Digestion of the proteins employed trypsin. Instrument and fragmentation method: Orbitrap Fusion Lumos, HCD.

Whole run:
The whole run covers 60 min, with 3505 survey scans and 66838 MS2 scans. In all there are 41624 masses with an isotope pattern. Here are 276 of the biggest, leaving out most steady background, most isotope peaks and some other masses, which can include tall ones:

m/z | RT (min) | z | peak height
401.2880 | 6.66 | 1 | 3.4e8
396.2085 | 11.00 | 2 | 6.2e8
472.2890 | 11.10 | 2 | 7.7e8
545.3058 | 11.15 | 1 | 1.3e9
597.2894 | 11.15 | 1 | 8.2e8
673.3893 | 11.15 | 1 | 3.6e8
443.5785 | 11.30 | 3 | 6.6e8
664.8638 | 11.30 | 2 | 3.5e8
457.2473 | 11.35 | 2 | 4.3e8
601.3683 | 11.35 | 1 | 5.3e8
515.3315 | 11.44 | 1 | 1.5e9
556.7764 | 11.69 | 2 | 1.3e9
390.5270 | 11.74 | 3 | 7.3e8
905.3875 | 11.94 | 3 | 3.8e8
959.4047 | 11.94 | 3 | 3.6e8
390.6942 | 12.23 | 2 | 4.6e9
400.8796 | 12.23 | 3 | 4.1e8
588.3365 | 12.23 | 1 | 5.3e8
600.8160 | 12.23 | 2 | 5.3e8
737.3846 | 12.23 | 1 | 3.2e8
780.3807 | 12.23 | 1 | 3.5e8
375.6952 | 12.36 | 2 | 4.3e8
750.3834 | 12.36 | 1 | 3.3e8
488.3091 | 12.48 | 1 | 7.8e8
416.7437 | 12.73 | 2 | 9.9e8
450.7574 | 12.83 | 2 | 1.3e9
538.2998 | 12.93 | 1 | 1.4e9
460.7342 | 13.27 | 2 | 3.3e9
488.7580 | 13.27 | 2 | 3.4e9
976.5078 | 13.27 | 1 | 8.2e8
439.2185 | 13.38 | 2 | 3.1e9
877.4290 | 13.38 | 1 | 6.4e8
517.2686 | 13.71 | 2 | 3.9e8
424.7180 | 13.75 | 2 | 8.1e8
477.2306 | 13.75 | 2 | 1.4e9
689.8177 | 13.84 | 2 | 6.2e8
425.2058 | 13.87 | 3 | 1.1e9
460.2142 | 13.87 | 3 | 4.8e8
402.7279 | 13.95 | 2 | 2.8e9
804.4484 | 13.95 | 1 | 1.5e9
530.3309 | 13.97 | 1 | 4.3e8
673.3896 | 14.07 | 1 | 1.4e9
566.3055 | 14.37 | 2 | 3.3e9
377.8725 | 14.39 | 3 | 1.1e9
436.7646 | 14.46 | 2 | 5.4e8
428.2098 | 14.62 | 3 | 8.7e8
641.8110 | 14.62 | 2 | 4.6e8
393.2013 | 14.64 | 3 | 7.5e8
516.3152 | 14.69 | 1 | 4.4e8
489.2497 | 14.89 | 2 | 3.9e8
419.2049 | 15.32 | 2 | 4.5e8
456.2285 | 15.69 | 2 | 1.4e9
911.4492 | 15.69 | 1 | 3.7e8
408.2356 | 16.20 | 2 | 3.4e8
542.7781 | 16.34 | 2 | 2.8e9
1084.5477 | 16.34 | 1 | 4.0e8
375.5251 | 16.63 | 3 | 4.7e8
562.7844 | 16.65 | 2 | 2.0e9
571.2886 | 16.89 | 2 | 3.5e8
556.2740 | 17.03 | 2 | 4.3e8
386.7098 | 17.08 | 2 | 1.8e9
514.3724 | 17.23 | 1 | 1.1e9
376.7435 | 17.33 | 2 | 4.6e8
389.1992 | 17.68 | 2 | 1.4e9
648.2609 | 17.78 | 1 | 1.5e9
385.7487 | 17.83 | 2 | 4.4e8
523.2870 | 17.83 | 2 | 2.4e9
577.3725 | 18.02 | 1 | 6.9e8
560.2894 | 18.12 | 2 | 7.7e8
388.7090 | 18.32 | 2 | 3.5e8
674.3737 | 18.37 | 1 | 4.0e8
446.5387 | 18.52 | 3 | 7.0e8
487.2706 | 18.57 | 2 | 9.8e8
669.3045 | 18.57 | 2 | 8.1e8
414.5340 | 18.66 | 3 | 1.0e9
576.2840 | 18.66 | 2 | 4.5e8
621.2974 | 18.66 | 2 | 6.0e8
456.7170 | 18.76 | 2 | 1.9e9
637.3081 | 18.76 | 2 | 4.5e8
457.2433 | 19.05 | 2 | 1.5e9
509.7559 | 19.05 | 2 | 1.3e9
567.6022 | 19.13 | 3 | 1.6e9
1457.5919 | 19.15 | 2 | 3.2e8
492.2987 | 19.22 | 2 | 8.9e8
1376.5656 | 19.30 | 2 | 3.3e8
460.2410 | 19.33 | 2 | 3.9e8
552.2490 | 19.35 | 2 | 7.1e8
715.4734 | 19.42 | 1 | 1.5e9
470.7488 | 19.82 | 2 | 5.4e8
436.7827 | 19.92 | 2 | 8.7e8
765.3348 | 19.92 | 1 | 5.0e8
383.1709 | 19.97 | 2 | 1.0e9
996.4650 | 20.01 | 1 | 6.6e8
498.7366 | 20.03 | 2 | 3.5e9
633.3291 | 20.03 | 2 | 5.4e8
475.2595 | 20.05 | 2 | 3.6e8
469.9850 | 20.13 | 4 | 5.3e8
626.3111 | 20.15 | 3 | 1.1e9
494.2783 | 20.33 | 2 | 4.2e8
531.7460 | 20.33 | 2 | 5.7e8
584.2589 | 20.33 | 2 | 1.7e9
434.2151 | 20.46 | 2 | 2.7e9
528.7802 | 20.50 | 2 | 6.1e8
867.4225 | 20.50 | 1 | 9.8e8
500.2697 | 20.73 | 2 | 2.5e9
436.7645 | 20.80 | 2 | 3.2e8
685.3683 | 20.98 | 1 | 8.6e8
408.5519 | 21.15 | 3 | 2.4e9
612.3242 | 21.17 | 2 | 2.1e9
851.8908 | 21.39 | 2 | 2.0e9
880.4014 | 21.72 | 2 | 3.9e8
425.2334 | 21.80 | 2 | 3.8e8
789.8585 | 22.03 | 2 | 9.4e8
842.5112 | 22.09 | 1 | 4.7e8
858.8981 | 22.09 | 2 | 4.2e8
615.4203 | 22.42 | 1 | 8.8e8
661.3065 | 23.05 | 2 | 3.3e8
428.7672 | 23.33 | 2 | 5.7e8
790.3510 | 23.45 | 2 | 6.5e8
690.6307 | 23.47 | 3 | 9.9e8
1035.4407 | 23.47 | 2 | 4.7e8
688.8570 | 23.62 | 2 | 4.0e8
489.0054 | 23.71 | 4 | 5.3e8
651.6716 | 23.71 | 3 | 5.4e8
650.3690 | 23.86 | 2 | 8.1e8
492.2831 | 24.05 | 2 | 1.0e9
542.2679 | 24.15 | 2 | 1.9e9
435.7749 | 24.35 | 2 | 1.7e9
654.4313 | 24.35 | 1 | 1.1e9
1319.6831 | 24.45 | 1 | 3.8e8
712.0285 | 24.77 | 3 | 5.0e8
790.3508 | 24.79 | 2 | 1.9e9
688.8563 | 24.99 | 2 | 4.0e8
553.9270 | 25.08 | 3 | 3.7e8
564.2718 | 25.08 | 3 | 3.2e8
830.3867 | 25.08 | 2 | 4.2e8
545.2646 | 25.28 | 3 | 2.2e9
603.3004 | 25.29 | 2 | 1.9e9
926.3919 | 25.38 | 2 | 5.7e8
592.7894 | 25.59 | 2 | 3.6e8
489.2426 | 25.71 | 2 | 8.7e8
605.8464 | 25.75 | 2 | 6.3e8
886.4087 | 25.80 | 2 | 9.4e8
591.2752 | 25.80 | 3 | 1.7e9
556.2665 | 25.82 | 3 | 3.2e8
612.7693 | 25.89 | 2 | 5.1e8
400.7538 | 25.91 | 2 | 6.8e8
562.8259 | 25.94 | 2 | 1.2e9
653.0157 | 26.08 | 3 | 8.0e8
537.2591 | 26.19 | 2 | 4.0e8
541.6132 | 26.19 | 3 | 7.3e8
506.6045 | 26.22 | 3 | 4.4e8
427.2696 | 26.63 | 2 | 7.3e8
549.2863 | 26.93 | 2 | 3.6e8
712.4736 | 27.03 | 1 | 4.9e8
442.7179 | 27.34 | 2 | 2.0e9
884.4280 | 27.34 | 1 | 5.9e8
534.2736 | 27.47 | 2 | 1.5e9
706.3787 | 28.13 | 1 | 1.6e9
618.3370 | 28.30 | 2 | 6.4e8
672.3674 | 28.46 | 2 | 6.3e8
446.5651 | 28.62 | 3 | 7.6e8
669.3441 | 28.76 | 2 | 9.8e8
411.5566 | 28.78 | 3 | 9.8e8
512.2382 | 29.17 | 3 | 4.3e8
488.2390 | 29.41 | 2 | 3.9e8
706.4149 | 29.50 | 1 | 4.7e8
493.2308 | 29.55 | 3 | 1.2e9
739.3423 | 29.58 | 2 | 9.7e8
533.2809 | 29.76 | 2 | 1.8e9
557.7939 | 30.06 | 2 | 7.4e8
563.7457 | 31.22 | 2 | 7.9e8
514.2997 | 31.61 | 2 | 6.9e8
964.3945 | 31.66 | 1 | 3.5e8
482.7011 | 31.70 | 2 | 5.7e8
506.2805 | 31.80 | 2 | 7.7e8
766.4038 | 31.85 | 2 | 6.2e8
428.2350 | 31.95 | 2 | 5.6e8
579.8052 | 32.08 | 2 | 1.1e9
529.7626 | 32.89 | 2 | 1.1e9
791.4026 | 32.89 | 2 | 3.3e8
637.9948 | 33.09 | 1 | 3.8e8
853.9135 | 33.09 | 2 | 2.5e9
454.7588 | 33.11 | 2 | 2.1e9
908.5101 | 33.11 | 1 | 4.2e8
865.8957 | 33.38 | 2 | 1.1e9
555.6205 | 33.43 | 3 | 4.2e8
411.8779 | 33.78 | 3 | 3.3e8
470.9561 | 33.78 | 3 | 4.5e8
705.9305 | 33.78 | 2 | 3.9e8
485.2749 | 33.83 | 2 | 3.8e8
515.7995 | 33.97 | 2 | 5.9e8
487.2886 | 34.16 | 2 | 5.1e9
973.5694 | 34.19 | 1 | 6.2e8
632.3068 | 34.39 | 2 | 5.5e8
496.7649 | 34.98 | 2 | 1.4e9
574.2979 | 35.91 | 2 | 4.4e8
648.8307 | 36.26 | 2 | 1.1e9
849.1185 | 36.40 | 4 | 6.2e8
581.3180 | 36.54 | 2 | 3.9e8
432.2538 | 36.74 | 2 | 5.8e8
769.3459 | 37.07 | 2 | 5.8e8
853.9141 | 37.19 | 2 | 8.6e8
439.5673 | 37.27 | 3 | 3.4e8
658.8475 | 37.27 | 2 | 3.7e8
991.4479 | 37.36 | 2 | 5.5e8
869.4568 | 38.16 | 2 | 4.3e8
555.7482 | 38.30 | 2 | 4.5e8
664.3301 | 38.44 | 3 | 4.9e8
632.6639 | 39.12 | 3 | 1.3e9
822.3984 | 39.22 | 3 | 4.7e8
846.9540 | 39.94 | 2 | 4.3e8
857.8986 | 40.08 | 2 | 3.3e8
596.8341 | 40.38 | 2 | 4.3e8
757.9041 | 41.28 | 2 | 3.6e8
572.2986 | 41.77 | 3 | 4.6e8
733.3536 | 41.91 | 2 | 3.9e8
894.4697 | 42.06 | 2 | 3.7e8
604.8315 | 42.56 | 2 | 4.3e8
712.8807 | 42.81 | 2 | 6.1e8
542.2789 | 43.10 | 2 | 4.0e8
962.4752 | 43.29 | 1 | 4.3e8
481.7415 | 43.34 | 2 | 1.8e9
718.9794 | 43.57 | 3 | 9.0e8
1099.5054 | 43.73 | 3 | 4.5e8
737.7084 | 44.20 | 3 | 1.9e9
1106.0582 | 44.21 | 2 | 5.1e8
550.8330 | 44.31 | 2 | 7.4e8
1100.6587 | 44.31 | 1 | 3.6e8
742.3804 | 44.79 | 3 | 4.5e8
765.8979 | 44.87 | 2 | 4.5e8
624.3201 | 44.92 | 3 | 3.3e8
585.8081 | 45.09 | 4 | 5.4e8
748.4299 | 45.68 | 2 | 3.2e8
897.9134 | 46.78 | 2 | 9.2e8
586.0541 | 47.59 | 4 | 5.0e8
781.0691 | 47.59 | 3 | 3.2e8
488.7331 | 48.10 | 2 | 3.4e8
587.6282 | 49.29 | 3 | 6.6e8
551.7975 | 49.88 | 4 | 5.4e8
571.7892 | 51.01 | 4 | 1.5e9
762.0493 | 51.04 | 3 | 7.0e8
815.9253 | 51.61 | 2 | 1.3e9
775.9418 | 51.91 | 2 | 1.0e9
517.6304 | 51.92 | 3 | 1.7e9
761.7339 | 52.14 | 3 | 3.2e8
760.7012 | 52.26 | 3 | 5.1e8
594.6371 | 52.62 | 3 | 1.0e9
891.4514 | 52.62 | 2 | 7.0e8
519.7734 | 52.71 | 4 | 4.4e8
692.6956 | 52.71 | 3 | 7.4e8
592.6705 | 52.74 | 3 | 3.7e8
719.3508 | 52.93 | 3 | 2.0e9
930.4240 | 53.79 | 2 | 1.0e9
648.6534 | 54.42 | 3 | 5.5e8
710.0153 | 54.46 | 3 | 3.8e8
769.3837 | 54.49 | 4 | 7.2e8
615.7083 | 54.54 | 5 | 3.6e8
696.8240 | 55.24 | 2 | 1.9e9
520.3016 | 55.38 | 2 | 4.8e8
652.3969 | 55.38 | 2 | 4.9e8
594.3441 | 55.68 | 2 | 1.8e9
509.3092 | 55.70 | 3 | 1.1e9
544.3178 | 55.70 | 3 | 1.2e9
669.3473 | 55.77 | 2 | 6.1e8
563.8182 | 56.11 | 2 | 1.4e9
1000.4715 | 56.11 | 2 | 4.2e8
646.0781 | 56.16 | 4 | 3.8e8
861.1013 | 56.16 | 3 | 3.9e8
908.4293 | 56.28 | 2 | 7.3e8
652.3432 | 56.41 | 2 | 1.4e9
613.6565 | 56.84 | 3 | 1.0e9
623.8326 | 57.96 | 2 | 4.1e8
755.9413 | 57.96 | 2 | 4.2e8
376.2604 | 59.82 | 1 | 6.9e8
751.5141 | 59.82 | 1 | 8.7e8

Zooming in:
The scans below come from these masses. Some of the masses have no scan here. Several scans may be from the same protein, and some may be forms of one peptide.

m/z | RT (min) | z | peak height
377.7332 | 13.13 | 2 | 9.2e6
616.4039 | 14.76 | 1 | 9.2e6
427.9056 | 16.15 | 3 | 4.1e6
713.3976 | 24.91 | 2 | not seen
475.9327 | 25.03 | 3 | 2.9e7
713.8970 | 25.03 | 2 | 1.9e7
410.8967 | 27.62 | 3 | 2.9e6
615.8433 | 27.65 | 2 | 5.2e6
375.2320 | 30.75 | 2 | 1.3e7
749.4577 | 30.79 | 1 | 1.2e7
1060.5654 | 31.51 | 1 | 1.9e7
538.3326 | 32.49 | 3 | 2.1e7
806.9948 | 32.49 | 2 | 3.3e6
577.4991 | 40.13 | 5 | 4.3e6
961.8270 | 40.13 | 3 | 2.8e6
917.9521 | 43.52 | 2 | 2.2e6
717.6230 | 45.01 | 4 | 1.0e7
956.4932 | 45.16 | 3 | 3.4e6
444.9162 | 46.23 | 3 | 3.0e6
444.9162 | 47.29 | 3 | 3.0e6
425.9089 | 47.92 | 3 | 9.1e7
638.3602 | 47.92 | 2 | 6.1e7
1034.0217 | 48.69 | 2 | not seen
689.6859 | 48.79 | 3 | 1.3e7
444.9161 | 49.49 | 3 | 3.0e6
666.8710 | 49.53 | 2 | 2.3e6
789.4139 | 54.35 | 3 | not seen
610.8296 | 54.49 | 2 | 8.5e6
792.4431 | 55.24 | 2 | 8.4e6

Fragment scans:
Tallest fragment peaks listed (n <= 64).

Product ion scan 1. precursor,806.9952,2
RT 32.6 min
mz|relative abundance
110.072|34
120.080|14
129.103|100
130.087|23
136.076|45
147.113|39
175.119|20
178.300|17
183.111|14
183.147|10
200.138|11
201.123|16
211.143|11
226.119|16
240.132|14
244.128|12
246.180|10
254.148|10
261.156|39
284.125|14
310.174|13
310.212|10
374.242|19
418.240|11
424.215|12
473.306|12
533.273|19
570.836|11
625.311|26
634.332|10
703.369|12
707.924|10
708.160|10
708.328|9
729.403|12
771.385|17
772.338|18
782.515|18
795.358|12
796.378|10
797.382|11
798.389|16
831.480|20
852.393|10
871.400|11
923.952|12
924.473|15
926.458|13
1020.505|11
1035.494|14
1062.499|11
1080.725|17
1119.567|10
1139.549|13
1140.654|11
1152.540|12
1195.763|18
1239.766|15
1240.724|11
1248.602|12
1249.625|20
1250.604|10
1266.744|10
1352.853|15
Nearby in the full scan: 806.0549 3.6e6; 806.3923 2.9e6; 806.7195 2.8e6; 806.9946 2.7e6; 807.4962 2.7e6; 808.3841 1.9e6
Ions assigned: y1 at 147.113; y2 at 261.156; y3 at 374.242; y4 at 473.306; y7 at 782.515; y10 at 1080.725; y11 at 1195.763; b2 at 200.138; b4 at 418.240; b5 at 533.273; b7 at 703.369; b8 at 831.480; b11²⁺ at 570.836; b12 at 1239.766; b13 at 1352.853; y1-H2O at 129.103; y1-NH3 at 130.087; y2-NH3 at 244.128; b2-NH3 at 183.111; int. PIV at 310.212; immonium F at 120.080
Matches:
1. KAFAN[+0.9840]GLKPIVVINK (prob. 0.99)

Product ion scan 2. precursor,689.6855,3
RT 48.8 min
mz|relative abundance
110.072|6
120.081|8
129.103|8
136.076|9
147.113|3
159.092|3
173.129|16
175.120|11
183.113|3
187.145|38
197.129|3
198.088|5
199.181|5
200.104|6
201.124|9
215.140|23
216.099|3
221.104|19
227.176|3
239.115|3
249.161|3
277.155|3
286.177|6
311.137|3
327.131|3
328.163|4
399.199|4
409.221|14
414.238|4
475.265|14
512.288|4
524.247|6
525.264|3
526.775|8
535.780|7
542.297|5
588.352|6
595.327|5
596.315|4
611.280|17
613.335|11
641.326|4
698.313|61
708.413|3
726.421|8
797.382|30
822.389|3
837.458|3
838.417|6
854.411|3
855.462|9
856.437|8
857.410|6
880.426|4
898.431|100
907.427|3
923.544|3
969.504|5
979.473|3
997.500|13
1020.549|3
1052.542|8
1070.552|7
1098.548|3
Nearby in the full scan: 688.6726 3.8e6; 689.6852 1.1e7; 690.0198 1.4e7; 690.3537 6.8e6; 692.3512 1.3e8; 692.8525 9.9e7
Ions assigned: y1 at 175.120; y3 at 409.221; y4 at 524.247; y5 at 611.280; y6 at 698.313; y7 at 797.382; y7²⁺ at 399.199; y8 at 898.431; y9 at 997.500; y10 at 1098.548; b2 at 215.140; b3 at 286.177; b4 at 414.238; b5 at 542.297; b6 at 613.335; b7 at 726.421; b8 at 855.462; b9 at 969.504; b10 at 1070.552; y8-H2O at 880.426; b2-H2O at 197.129; b5-NH3 at 525.264; b6-H2O at 595.327; b7-H2O at 708.413; b8-H2O at 837.458; b10-H2O at 1052.542; a2 at 187.145; int. TV-CO at 173.129; int. TV-H2O at 183.113; int. NT-H2O at 198.088; int. AQ at 200.104; int. TV at 201.124; int. NT at 216.099; int. AQQ at 328.163; immonium Y at 136.076
Matches:
1. TLAQQALENTVTVSSDAYR (prob. 0.99)

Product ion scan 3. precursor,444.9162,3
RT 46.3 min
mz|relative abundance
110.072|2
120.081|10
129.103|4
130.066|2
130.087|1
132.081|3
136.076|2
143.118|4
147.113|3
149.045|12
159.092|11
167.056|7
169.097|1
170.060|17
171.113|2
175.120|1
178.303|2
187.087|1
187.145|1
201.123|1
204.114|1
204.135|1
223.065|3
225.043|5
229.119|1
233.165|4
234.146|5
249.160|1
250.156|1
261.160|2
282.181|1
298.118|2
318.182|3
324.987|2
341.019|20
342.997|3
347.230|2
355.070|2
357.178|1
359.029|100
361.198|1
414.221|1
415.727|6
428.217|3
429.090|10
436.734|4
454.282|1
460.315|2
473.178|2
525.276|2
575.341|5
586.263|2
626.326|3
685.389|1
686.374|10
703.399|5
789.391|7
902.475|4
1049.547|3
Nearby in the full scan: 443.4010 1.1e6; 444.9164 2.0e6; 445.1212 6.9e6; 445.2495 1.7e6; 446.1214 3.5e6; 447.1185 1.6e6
Ions assigned: y1 at 147.113; y2 at 204.135; y4 at 454.282; y5 at 626.326; y6 at 789.391; y7 at 902.475; y8 at 1049.547; y8²⁺ at 525.276; b2 at 171.113; y1-H2O at 129.103; y1-NH3 at 130.087; a2 at 143.118; immonium H at 110.072; immonium F at 120.081; immonium Y at 136.076
Matches:
1. IGLFLYD[+57.0215]HLGK (prob. 0.35)

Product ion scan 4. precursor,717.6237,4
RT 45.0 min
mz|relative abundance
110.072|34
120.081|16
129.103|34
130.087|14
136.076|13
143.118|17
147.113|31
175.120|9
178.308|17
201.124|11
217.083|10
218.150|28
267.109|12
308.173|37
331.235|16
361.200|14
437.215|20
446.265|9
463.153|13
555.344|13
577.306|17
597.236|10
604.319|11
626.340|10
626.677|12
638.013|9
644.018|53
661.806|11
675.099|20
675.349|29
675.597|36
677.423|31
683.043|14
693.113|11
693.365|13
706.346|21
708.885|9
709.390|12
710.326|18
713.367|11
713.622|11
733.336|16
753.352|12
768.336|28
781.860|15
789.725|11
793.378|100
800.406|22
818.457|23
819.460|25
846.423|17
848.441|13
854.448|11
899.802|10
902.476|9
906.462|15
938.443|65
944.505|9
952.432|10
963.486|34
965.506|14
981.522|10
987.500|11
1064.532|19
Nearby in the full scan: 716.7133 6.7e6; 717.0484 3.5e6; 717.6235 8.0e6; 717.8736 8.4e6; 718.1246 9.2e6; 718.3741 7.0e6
Ions assigned: y1 at 147.113; y2 at 218.150; y3 at 331.235; y4 at 446.265; y5 at 577.306; y6 at 706.346; y7 at 793.378; y8 at 906.462; y9 at 963.486; y10 at 1064.532; y12²⁺ at 661.806; y17³⁺ at 644.018; y23³⁺ at 899.802; y23⁴⁺ at 675.099; b3 at 308.173; b4 at 437.215; b6 at 710.326; b8 at 938.443; b10²⁺ at 604.319; b12²⁺ at 709.390; b15²⁺ at 902.476; b17²⁺ at 981.522; b22³⁺ at 846.423; y1-H2O at 129.103; y1-NH3 at 130.087; y2-NH3 at 201.124; a2 at 143.118; prec-NH3⁴⁺ at 713.367; int. SE at 217.083; int. HE at 267.109; int. SEMD at 463.153; immonium H at 110.072; y23⁴⁺ isotope at 675.349; y23⁴⁺ 2nd isotope at 675.597; prec-NH3⁴⁺ isotope at 713.622
Matches:
1. VAHEC[+57.0215]ILDIRPLKEETGISEMDIAK (prob. 0.99)

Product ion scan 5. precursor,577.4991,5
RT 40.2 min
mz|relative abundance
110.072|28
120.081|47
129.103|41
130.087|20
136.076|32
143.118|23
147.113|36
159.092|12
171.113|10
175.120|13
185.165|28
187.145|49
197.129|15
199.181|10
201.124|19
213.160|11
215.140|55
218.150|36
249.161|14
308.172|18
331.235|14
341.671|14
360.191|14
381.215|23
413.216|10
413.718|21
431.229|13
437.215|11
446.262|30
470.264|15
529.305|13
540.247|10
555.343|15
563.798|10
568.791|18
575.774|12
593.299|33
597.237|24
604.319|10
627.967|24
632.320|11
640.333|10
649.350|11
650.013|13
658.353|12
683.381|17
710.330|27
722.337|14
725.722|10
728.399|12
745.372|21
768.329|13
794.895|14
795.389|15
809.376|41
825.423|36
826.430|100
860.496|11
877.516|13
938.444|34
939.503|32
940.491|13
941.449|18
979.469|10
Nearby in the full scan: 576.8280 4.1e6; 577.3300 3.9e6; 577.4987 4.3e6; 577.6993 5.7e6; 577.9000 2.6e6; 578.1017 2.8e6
Relative to scan 4, this peptide measures about 15.99 Da heavier. Shared peaks include scan 4's b4, b6, b8, b10²⁺, y1, y2, y3 and y4. Shifted by that mass, divided by the ion's charge: scan 4's y5 to 593.299, y6 to 722.337, y7 to 809.376, y9 to 979.469, y17³⁺ to 649.350.
Ions assigned: y1 at 147.113; y2 at 218.150; y3 at 331.235; y4 at 446.262; y5 at 593.299; y6 at 722.337; y7 at 809.376; y9 at 979.469; y17³⁺ at 649.350; b2 at 171.113; b3 at 308.172; b4 at 437.215; b6 at 710.330; b8 at 938.444; b10²⁺ at 604.319; y1-H2O at 129.103; y1-NH3 at 130.087; y2-NH3 at 201.124; y7-CH4SO at 745.372; a2 at 143.118; immonium H at 110.072
Matches:
1. VAHEC[+57.0215]ILDIRPLKEETGISEM[+15.9949]DIAK (prob. 0.99)

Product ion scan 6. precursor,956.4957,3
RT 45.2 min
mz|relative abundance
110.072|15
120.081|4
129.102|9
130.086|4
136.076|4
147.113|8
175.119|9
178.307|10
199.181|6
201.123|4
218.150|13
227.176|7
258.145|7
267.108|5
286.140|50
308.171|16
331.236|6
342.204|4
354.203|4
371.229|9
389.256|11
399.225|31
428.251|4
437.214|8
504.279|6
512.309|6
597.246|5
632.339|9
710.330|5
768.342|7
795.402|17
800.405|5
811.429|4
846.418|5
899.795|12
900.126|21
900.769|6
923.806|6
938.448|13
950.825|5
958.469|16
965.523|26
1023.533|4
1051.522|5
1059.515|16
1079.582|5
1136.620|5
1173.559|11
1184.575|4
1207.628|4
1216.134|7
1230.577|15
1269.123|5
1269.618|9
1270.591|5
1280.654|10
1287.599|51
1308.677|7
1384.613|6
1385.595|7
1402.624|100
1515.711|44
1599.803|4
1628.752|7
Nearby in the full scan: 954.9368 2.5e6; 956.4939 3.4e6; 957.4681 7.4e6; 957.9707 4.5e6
The same neutral mass as scan 4, at another charge and at about the same time. The peaks in common include scan 4's b3, b4, b6, b8, y1, y2, y3 and y23³⁺.
Ions assigned: y1 at 147.113; y2 at 218.150; y3 at 331.236; y17²⁺ at 965.523; y19²⁺ at 1079.582; y21²⁺ at 1216.134; y22²⁺ at 1280.654; y23³⁺ at 899.795; b3 at 308.171; b4 at 437.214; b5 at 597.246; b6 at 710.330; b8 at 938.448; b9 at 1051.522; b10 at 1207.628; b22²⁺ at 1269.123; y1-H2O at 129.102; y1-NH3 at 130.086; y2-NH3 at 201.123; y4-H2O at 428.251; a9 at 1023.533; prec-NH3³⁺ at 950.825; int. GIS at 258.145; int. ILD at 342.204; int. LKE at 371.229; immonium H at 110.072; y23³⁺ isotope at 900.126; b22²⁺ isotope at 1269.618
Matches:
1. VAHEC[+57.0215]ILDIRPLKEETGISEMDIAK (prob. 0.90)
Another precursor seems to contribute: GDILIDGGNTYYQDTIR [z=2] - y1 at 175.119; b3 at 286.140; b4 at 399.225; y4 at 504.279; b5 at 512.309; y5 at 632.339; y6 at 795.402; y7 at 958.469; y8 at 1059.515; y9 at 1173.559; y10 at 1230.577; y11 at 1287.599; y12 at 1402.624; y13 at 1515.711

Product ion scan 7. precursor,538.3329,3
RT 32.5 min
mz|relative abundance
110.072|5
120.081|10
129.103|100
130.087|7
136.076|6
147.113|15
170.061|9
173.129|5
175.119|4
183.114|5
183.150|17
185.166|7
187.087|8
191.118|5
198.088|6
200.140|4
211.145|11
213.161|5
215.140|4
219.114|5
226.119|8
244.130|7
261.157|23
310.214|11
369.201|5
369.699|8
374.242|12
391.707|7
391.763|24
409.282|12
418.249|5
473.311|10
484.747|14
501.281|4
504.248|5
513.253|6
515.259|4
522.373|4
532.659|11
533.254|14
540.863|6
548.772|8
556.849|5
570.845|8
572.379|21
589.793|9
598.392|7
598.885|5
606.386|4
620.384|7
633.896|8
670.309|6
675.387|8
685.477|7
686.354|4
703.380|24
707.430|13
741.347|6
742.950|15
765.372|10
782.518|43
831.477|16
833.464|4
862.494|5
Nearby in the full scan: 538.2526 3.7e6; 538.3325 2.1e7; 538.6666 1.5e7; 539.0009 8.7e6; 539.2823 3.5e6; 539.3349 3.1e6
Same neutral mass as scan 1, at another charge and at about the same time. Shared peaks include that scan's b7, b8, b11²⁺, y1, y2, y3, y4 and y7.
Ions assigned: y1 at 147.113; y2 at 261.157; y3 at 374.242; y4 at 473.311; y5 at 572.379; y7 at 782.518; y7²⁺ at 391.763; y10²⁺ at 540.863; y12²⁺ at 633.896; y13²⁺ at 707.430; y14²⁺ at 742.950; b2 at 200.140; b4 at 418.249; b7 at 703.380; b8 at 831.477; b11²⁺ at 570.845; b12²⁺ at 620.384; y1-H2O at 129.103; y1-NH3 at 130.087; y2-NH3 at 244.130; b2-NH3 at 183.114; b5-H2O at 515.259; b7-NH3 at 686.354; a7 at 675.387; prec-NH3³⁺ at 532.659; int. PI-CO at 183.150; int. IV-CO at 185.166; int. AF-CO at 191.118; int. PI at 211.145; int. IV at 213.161; int. AF at 219.114; int. PIV at 310.214; int. PIVV at 409.282; immonium F at 120.081
Matches:
1. KAFAN[+0.9840]GLKPIVVINK (prob. 0.98)

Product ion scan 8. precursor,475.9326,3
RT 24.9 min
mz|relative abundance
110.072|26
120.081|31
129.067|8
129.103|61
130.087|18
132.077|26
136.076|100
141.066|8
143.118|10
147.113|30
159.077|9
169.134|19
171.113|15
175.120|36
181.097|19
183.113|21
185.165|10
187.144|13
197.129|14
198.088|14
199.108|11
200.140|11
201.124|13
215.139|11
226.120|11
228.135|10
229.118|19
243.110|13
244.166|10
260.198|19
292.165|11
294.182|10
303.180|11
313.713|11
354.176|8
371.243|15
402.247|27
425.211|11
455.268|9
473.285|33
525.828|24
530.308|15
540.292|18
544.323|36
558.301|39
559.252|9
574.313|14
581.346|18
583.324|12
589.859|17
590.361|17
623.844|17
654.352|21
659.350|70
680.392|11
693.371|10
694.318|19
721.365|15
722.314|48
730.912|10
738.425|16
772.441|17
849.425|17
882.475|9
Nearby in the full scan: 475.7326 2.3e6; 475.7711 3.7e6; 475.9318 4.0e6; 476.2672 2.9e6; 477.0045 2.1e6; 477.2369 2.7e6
Ions assigned: y1 at 175.120; y2 at 303.180; y3 at 402.247; y4 at 473.285; y5 at 544.323; y6 at 659.350; y7 at 772.441; b4 at 455.268; b4²⁺ at 228.135; b5 at 583.324; b5²⁺ at 292.165; b8 at 882.475
Matches:
1. KTPQQALDAAVQR (prob. 0.99)

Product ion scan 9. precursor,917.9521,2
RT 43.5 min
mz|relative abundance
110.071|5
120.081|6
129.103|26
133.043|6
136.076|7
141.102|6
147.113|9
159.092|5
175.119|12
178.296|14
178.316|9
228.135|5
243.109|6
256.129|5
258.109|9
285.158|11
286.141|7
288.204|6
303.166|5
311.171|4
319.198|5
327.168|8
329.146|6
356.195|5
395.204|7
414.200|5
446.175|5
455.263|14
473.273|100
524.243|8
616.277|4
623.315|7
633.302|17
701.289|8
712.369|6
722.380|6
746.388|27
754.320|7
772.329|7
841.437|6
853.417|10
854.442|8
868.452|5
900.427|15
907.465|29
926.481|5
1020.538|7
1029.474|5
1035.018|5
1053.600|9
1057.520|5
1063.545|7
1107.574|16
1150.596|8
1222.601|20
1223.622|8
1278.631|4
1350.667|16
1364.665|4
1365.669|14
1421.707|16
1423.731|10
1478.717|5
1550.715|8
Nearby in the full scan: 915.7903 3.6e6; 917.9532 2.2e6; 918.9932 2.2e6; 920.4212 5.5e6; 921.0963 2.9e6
Ions assigned: y1 at 175.119; y3 at 395.204; y4 at 524.243; y5 at 623.315; y6 at 722.380; y8 at 907.465; y9 at 1020.538; y10 at 1107.574; y11 at 1222.601; y12 at 1350.667; y13 at 1421.707; y14 at 1550.715; b3 at 285.158; b4 at 414.200; a2 at 129.103; int. VEG at 286.141; int. QEA at 329.146; immonium Y at 136.076
Matches:
1. GVQEAQDSIGQVVEGYR (prob. 0.99)

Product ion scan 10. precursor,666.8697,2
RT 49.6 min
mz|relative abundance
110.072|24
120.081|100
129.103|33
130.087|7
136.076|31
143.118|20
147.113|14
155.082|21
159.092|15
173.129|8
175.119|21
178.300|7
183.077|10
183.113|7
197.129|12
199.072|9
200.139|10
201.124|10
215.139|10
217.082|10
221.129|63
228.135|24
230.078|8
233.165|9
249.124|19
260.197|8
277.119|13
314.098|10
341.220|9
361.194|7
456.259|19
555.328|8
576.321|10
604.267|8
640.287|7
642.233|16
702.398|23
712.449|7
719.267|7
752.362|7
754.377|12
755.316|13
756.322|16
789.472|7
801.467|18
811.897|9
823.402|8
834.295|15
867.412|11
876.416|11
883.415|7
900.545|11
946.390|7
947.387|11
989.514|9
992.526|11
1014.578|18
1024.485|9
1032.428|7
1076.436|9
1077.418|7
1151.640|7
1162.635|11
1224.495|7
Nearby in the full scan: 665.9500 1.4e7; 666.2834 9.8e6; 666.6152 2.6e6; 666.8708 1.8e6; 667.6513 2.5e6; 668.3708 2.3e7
Ions assigned: y1 at 147.113; y8 at 992.526; y10 at 1162.635; b2 at 228.135; b3 at 341.220; y1-H2O at 129.103; y1-NH3 at 130.087; a1 at 143.118; a2 at 200.139; immonium H at 110.072; immonium F at 120.081; immonium Y at 136.076
Matches:
1. [+57.0215]-IGLFLYDHLGK (prob. 0.35)

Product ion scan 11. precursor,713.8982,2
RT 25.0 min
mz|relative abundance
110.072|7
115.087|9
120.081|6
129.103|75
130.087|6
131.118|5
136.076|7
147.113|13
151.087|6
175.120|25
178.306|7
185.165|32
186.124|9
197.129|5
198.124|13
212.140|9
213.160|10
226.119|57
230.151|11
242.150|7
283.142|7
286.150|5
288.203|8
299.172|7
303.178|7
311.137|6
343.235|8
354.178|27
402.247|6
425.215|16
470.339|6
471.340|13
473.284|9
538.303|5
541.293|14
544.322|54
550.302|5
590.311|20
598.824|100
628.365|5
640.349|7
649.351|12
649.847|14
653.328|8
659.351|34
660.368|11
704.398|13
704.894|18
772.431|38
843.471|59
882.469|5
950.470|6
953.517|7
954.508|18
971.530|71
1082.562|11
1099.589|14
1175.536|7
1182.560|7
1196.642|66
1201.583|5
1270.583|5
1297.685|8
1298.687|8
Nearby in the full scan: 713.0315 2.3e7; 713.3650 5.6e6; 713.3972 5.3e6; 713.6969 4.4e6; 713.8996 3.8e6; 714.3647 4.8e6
Ions assigned: y1 at 175.120; y2 at 303.178; y3 at 402.247; y4 at 473.284; y5 at 544.322; y6 at 659.351; y7 at 772.431; y8 at 843.471; y9 at 971.530; y10 at 1099.589; y10²⁺ at 550.302; y11 at 1196.642; y11²⁺ at 598.824; y12 at 1297.685; y12²⁺ at 649.351; b2 at 230.151; b8 at 882.469; b9 at 953.517; y2-NH3 at 286.150; y9-NH3 at 954.508; y10-NH3 at 1082.562; y10-H2O²⁺ at 541.293; y11-NH3²⁺ at 590.311; y12-H2O²⁺ at 640.349; b2-H2O at 212.140; int. PQ-CO at 198.124; int. PQ at 226.119; int. AAV at 242.150; int. AVQ at 299.172; int. PQQ at 354.178; int. PQQA at 425.215; int. PQQAL at 538.303; int. PQQALD at 653.328; y12²⁺ isotope at 649.847; y12 isotope at 1298.687
Matches:
1. KTPQQALDAAVQR via the M+1 peak (prob. 0.99)

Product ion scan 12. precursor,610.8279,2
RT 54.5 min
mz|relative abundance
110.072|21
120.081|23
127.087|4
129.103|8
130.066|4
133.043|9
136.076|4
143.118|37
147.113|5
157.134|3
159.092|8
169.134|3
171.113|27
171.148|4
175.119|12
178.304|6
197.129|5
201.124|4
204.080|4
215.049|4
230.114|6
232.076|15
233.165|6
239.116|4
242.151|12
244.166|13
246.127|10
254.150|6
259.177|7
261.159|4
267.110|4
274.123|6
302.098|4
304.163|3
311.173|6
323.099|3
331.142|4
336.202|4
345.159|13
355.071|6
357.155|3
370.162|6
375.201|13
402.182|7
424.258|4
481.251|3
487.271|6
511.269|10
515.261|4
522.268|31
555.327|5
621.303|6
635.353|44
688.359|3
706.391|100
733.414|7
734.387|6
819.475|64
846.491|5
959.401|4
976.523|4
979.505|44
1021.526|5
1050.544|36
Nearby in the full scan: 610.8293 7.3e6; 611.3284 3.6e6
Ions assigned: y1 at 175.119; y2 at 304.163; y3 at 375.201; y4 at 522.268; y5 at 635.353; y6 at 706.391; y7 at 819.475; y8 at 979.505; y9 at 1050.544; b2 at 171.113; b3 at 242.151; b4 at 402.182; b5 at 515.261; y8-H2O²⁺ at 481.251; a2 at 143.118; a5 at 487.271; int. AC[+57.0215]-CO at 204.080; int. AC[+57.0215] at 232.076; int. LF-CO at 233.165; int. C[+57.0215]L-CO at 246.127; int. LF at 261.159; int. C[+57.0215]L at 274.123; int. LAC[+57.0215] at 345.159; immonium F at 120.081; immonium C(cam) at 133.043
Matches:
1. GLAC[+57.0215]LALFAER (prob. 0.99)

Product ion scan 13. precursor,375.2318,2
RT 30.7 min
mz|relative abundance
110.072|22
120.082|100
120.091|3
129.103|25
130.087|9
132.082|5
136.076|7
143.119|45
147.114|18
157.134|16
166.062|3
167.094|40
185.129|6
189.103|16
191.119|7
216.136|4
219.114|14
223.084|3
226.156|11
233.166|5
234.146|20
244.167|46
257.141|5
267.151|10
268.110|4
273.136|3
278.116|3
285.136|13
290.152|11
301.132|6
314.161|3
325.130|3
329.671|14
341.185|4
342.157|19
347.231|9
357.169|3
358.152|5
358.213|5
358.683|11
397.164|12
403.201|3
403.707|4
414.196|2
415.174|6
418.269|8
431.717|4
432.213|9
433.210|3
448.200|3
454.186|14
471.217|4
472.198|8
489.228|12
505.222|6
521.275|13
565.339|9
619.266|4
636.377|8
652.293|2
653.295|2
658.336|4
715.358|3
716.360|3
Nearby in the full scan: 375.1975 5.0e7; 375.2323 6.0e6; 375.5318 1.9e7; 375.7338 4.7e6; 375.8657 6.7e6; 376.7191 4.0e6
Ions assigned: y1 at 147.114; y2 at 234.146; y3 at 347.231; y4 at 418.269; y5 at 565.339; y6 at 636.377; b2 at 185.129; y1-H2O at 129.103; y1-NH3 at 130.087; y2-H2O at 216.136; a2 at 157.134; int. AFA at 290.152; immonium F at 120.082
Matches:
1. LAFALSK (prob. 0.99)

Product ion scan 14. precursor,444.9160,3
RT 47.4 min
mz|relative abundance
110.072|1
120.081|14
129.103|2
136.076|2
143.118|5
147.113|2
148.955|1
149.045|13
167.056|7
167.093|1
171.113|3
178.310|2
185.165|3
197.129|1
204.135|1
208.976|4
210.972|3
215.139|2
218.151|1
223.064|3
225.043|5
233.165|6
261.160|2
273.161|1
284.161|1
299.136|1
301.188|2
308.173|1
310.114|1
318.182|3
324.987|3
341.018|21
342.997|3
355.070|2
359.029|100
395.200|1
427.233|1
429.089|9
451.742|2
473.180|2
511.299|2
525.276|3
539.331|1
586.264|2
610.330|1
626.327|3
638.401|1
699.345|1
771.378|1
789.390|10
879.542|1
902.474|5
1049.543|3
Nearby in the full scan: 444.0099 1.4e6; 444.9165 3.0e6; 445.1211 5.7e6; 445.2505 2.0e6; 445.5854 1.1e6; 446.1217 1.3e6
Ions assigned: y1 at 147.113; y2 at 204.135; y4 at 511.299; y5 at 626.327; y6 at 789.390; y6²⁺ at 395.200; y7 at 902.474; y7²⁺ at 451.742; y8 at 1049.543; y8²⁺ at 525.276; y10²⁺ at 610.330; b2 at 171.113; y1-H2O at 129.103; y6-H2O at 771.378; a2 at 143.118; int. GLF at 318.182; int. YDH[+57.0215] at 473.180; int. LYDH[+57.0215] at 586.264; immonium H at 110.072; immonium F at 120.081; immonium Y at 136.076
Matches:
1. IGLFLYDH[+57.0215]LGK (prob. 0.70)

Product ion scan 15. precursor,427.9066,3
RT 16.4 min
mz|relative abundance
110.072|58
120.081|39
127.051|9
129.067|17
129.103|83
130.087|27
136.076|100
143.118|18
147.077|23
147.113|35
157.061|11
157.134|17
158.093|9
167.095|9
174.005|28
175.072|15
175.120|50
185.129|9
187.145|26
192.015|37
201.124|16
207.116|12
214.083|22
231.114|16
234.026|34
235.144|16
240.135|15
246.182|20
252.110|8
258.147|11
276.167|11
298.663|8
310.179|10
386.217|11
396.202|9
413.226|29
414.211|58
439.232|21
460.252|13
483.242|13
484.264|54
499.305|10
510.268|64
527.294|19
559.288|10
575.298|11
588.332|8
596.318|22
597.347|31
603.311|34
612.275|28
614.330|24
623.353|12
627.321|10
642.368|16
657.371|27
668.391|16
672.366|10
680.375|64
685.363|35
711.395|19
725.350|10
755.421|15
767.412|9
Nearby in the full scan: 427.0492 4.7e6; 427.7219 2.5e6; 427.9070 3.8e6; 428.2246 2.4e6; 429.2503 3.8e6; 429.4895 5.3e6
Ions assigned: y1 at 175.120; y2 at 276.167; y3 at 413.226; y3²⁺ at 207.116; y4 at 484.264; y5 at 597.347; y6 at 668.391; y7 at 755.421; b4 at 414.211; b5 at 527.294; b6 at 614.330; b7 at 685.363; y1-NH3 at 158.093; b4-H2O at 396.202; b5-NH3 at 510.268; b6-H2O at 596.318; b6-H2O²⁺ at 298.663; a4 at 386.217; a7 at 657.371; immonium H at 110.072
Matches:
1. RAGEISALAHTR (prob. 0.99)

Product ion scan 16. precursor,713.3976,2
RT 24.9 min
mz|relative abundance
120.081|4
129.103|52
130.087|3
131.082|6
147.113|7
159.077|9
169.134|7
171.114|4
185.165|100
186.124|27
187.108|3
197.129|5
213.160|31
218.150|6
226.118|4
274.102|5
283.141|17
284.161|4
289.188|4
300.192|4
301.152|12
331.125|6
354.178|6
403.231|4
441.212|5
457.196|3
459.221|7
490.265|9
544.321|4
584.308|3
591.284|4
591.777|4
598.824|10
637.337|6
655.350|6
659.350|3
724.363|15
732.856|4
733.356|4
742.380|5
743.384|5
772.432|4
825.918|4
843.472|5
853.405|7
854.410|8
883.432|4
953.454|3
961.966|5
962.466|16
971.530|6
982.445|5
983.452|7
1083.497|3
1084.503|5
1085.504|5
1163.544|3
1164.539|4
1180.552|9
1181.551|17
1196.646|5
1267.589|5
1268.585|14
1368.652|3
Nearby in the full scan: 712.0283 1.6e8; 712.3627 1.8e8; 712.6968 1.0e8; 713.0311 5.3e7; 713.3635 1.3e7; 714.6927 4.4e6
Same neutral mass as scan 8, in a different charge state and at about the same time. Recurring here: scan 8's y5, y6 and y7.
Ions assigned: y5 at 544.321; y6 at 659.350; y7 at 772.432; y8 at 843.472; y9 at 971.530; y11 at 1196.646; y11²⁺ at 598.824; b6-NH3 at 637.337
Matches:
1. KTPQQALDAAVQR (prob. 0.90)

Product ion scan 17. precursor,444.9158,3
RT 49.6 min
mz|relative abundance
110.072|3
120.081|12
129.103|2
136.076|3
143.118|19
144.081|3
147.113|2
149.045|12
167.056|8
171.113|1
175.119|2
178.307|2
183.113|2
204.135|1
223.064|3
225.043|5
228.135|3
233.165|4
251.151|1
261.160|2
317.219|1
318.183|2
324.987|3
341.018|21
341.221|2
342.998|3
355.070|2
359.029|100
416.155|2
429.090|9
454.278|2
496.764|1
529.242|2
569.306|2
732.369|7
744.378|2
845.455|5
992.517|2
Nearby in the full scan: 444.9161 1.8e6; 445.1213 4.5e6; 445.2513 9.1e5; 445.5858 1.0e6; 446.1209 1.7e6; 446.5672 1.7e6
Ions assigned: y1 at 147.113; y2 at 204.135; y3 at 317.219; y4 at 454.278; y5 at 569.306; y6 at 732.369; y7 at 845.455; y8 at 992.517; y8²⁺ at 496.764; b1 at 171.113; b2 at 228.135; b3 at 341.221; y1-H2O at 129.103; a1 at 143.118; int. GLF at 318.183; int. YDH at 416.155; int. LYDH at 529.242; immonium H at 110.072; immonium F at 120.081; immonium Y at 136.076
Matches:
1. [+57.0215]-IGLFLYDHLGK (prob. 0.70)

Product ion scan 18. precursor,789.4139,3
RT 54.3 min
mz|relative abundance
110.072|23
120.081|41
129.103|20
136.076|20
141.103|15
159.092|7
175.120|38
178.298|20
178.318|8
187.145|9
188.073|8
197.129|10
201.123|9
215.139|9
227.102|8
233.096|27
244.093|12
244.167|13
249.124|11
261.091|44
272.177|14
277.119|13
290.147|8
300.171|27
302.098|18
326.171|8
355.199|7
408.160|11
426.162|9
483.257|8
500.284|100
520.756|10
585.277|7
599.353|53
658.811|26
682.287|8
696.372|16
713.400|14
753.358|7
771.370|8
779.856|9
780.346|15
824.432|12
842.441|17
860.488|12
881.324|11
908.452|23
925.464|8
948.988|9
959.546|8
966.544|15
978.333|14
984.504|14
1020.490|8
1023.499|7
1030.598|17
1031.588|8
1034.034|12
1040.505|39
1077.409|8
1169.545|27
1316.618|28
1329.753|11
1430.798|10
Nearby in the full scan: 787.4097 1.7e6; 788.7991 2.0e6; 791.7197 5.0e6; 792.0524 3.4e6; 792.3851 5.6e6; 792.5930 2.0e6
Ions assigned: y1 at 175.120; y7 at 860.488; y8 at 959.546; y9 at 1030.598; y12 at 1329.753; y13 at 1430.798; y17²⁺ at 948.988; y18²⁺ at 984.504; y19²⁺ at 1034.034; b2 at 300.171; a2 at 272.177; immonium Y at 136.076; immonium W at 159.092
Matches:
1. LWVASTDYTGEIAVSDEILKR (prob. 0.90)

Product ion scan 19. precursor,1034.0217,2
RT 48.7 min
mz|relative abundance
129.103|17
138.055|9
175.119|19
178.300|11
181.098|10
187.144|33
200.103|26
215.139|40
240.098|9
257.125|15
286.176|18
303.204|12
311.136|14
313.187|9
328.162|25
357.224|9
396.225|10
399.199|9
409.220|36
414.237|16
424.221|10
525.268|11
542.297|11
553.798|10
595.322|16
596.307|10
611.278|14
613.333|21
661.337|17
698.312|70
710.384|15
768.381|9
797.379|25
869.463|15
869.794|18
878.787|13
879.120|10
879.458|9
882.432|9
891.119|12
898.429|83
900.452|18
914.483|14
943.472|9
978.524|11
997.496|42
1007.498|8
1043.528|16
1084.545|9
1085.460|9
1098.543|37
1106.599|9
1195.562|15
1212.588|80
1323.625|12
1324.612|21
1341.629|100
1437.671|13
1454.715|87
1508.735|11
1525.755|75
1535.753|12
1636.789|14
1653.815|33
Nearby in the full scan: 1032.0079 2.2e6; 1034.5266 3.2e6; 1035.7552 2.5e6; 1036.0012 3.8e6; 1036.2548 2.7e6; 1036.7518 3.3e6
The same neutral mass as scan 2, at another charge and at about the same time. Shared peaks include that scan's y1, y3, y5, y6, y7, y8, y9 and y10.
Ions assigned: y1 at 175.119; y3 at 409.220; y5 at 611.278; y6 at 698.312; y7 at 797.379; y8 at 898.429; y9 at 997.496; y10 at 1098.543; y11 at 1212.588; y12 at 1341.629; y13 at 1454.715; y14 at 1525.755; y15 at 1653.815; b2 at 215.139; b3 at 286.176; b4 at 414.237; b5 at 542.297; b6 at 613.333; y11-NH3 at 1195.562; y12-H2O at 1323.625; y12-NH3 at 1324.612; y14-NH3 at 1508.735; y15-NH3 at 1636.789; y16-H2O²⁺ at 882.432; b4-H2O at 396.225; b5-NH3 at 525.268; b6-H2O at 595.322; b6-NH3 at 596.307; a2 at 187.144; int. AQ at 200.103; int. QQ at 257.125; int. LAQ at 313.187; int. AQQ at 328.162; int. AQQA at 399.199
Matches:
1. TLAQQALENTVTVSSDAYR (prob. 0.99)

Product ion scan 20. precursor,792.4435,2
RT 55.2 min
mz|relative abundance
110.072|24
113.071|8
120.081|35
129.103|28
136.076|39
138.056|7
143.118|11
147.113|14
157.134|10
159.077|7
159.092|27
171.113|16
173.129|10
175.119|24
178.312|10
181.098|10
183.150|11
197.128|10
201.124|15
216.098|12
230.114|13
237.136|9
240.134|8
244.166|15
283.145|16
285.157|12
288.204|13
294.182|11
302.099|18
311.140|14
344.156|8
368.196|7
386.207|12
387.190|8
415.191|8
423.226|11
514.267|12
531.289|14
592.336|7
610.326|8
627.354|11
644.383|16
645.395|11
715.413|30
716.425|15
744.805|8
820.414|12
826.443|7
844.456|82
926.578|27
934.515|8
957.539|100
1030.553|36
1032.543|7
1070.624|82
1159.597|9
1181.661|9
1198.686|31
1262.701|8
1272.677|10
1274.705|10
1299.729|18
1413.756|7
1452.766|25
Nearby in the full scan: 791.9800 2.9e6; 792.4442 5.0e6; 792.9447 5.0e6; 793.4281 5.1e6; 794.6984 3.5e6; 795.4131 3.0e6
Ions assigned: y1 at 175.119; y2 at 288.204; y4 at 531.289; y5 at 644.383; y6 at 715.413; y7 at 844.456; y8 at 957.539; y9 at 1070.624; y10 at 1198.686; y11 at 1299.729; b2 at 171.113; b3 at 285.157; b4 at 386.207; b5 at 514.267; b6 at 627.354; y7-H2O at 826.443; y10-NH3 at 1181.661; b4-H2O at 368.196; b6-NH3 at 610.326; a2 at 143.118; int. NT at 216.098; int. TQ at 230.114; int. NTQ at 344.156
Matches:
1. VANTQLIEALNEIR (prob. 0.99)

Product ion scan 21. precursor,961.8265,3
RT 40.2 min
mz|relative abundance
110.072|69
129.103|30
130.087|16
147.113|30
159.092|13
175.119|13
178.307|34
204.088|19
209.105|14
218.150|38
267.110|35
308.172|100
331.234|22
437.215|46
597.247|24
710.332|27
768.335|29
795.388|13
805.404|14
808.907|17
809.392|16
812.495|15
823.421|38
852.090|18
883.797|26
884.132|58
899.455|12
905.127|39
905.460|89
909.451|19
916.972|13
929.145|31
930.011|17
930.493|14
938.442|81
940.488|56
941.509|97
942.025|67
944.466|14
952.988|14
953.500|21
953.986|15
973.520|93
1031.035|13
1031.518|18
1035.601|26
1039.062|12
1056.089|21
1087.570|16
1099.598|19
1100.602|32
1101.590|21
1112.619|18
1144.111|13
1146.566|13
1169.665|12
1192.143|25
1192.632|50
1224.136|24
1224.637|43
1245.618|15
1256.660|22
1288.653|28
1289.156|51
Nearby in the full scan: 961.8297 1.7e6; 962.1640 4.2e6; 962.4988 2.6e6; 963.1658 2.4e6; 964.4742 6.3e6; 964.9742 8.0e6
The same neutral mass as scan 5, in a different charge state and at about the same time. Shared peaks include scan 5's b3, b4, b6, b8, y1, y2 and y3.
Ions assigned: y1 at 147.113; y2 at 218.150; y3 at 331.234; y16²⁺ at 916.972; y17²⁺ at 973.520; y18²⁺ at 1031.035; y19²⁺ at 1087.570; y20²⁺ at 1144.111; y21²⁺ at 1224.136; y22²⁺ at 1288.653; y23³⁺ at 905.127; b3 at 308.172; b4 at 437.215; b5 at 597.247; b6 at 710.332; b7 at 823.421; b8 at 938.442; y1-H2O at 129.103; y1-NH3 at 130.087; y22-CH4SO²⁺ at 1256.660; b7-H2O at 805.404; prec-CH4SO³⁺ at 940.488; immonium H at 110.072; y23³⁺ isotope at 905.460; y21²⁺ isotope at 1224.637; y22²⁺ isotope at 1289.156
Matches:
1. VAHEC[+57.0215]ILDIRPLKEETGISEM[+15.9949]DIAK (prob. 0.90)

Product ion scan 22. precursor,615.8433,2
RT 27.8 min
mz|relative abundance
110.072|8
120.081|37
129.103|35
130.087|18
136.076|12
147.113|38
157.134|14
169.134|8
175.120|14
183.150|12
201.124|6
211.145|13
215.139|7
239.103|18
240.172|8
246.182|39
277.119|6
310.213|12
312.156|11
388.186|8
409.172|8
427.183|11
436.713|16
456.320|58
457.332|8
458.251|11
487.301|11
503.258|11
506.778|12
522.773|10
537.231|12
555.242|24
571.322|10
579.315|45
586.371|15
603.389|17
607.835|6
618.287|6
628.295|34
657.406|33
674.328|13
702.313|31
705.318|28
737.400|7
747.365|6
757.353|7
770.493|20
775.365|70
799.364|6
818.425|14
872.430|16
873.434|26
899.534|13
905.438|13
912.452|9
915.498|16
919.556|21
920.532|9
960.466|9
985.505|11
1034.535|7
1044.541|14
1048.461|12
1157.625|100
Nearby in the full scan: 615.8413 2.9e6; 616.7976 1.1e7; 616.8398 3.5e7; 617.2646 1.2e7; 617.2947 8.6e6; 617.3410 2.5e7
Ions assigned: y1 at 147.113; y2 at 246.182; y4 at 456.320; y5 at 603.389; b5 at 628.295; b6 at 775.365; b8 at 985.505; y1-H2O at 129.103; y1-NH3 at 130.087; b6-H2O at 757.353; a6 at 747.365; int. PIV at 310.213; immonium F at 120.081
Matches:
1. [+42.0106]-LDQTQFPIVK (prob. 0.99)
Another precursor seems to contribute: EGFELAVSRPK [z=2] - y4 at 487.301; y5 at 586.371; y6 at 657.406; y7 at 770.493; y8 at 899.534

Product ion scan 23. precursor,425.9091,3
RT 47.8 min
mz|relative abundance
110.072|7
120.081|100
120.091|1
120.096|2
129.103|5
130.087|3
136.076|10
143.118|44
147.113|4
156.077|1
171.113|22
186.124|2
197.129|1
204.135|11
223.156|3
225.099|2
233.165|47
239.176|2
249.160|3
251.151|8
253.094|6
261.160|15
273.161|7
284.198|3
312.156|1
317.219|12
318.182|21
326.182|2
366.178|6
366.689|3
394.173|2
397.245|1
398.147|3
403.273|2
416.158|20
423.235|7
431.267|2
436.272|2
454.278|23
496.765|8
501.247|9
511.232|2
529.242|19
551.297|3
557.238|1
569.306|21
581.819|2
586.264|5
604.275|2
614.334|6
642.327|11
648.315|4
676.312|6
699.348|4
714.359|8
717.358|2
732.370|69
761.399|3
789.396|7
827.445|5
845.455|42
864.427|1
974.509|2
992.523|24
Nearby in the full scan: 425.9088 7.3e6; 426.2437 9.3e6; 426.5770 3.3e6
Ions assigned: y1 at 147.113; y2 at 204.135; y3 at 317.219; y4 at 454.278; y5 at 569.306; y6 at 732.370; y6²⁺ at 366.689; y7 at 845.455; y7²⁺ at 423.235; y8 at 992.523; y8²⁺ at 496.765; y10²⁺ at 581.819; b2 at 171.113; b3 at 284.198; b4 at 431.267; y1-H2O at 129.103; y1-NH3 at 130.087; y2-H2O at 186.124; y5-H2O at 551.297; y6-H2O at 714.359; y7-H2O at 827.445; y8-H2O at 974.509; a2 at 143.118; a4 at 403.273; int. HL-CO at 223.156; int. DH-CO at 225.099; int. LF-CO at 233.165; int. HL at 251.151; int. DH at 253.094; int. LF at 261.160; int. GLF at 318.182; int. DHL at 366.178; int. YDH at 416.158; int. LYDH at 529.242; immonium H at 110.072; immonium F at 120.081; immonium Y at 136.076
Matches:
1. IGLFLYDHLGK (prob. 0.99)

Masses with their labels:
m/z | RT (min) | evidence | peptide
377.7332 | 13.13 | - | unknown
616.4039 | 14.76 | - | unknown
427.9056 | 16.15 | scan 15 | RAGEISALAHTR
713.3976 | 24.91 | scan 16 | KTPQQALDAAVQR
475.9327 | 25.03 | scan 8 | KTPQQALDAAVQR
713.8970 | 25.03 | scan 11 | KTPQQALDAAVQR via the M+1 peak
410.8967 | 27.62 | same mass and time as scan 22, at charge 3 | [+42.0106]-LDQTQFPIVK
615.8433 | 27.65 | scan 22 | [+42.0106]-LDQTQFPIVK
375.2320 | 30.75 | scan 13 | LAFALSK
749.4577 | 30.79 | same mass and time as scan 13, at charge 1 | LAFALSK
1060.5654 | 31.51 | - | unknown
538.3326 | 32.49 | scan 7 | KAFAN[+0.9840]GLKPIVVINK
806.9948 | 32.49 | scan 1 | KAFAN[+0.9840]GLKPIVVINK
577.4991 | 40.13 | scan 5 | VAHEC[+57.0215]ILDIRPLKEETGISEM[+15.9949]DIAK
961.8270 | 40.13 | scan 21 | VAHEC[+57.0215]ILDIRPLKEETGISEM[+15.9949]DIAK
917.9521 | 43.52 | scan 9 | GVQEAQDSIGQVVEGYR
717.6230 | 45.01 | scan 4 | VAHEC[+57.0215]ILDIRPLKEETGISEMDIAK
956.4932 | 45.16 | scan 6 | VAHEC[+57.0215]ILDIRPLKEETGISEMDIAK
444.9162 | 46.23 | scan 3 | IGLFLYD[+57.0215]HLGK (only a guess)
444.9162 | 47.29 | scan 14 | IGLFLYDH[+57.0215]LGK (uncertain)
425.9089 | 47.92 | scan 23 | IGLFLYDHLGK
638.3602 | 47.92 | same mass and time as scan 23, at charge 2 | IGLFLYDHLGK
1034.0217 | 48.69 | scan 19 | TLAQQALENTVTVSSDAYR
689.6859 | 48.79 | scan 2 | TLAQQALENTVTVSSDAYR
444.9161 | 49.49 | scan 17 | [+57.0215]-IGLFLYDHLGK (uncertain)
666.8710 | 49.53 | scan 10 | [+57.0215]-IGLFLYDHLGK (only a guess)
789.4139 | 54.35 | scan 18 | LWVASTDYTGEIAVSDEILKR
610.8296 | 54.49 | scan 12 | GLAC[+57.0215]LALFAER
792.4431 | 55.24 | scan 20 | VANTQLIEALNEIR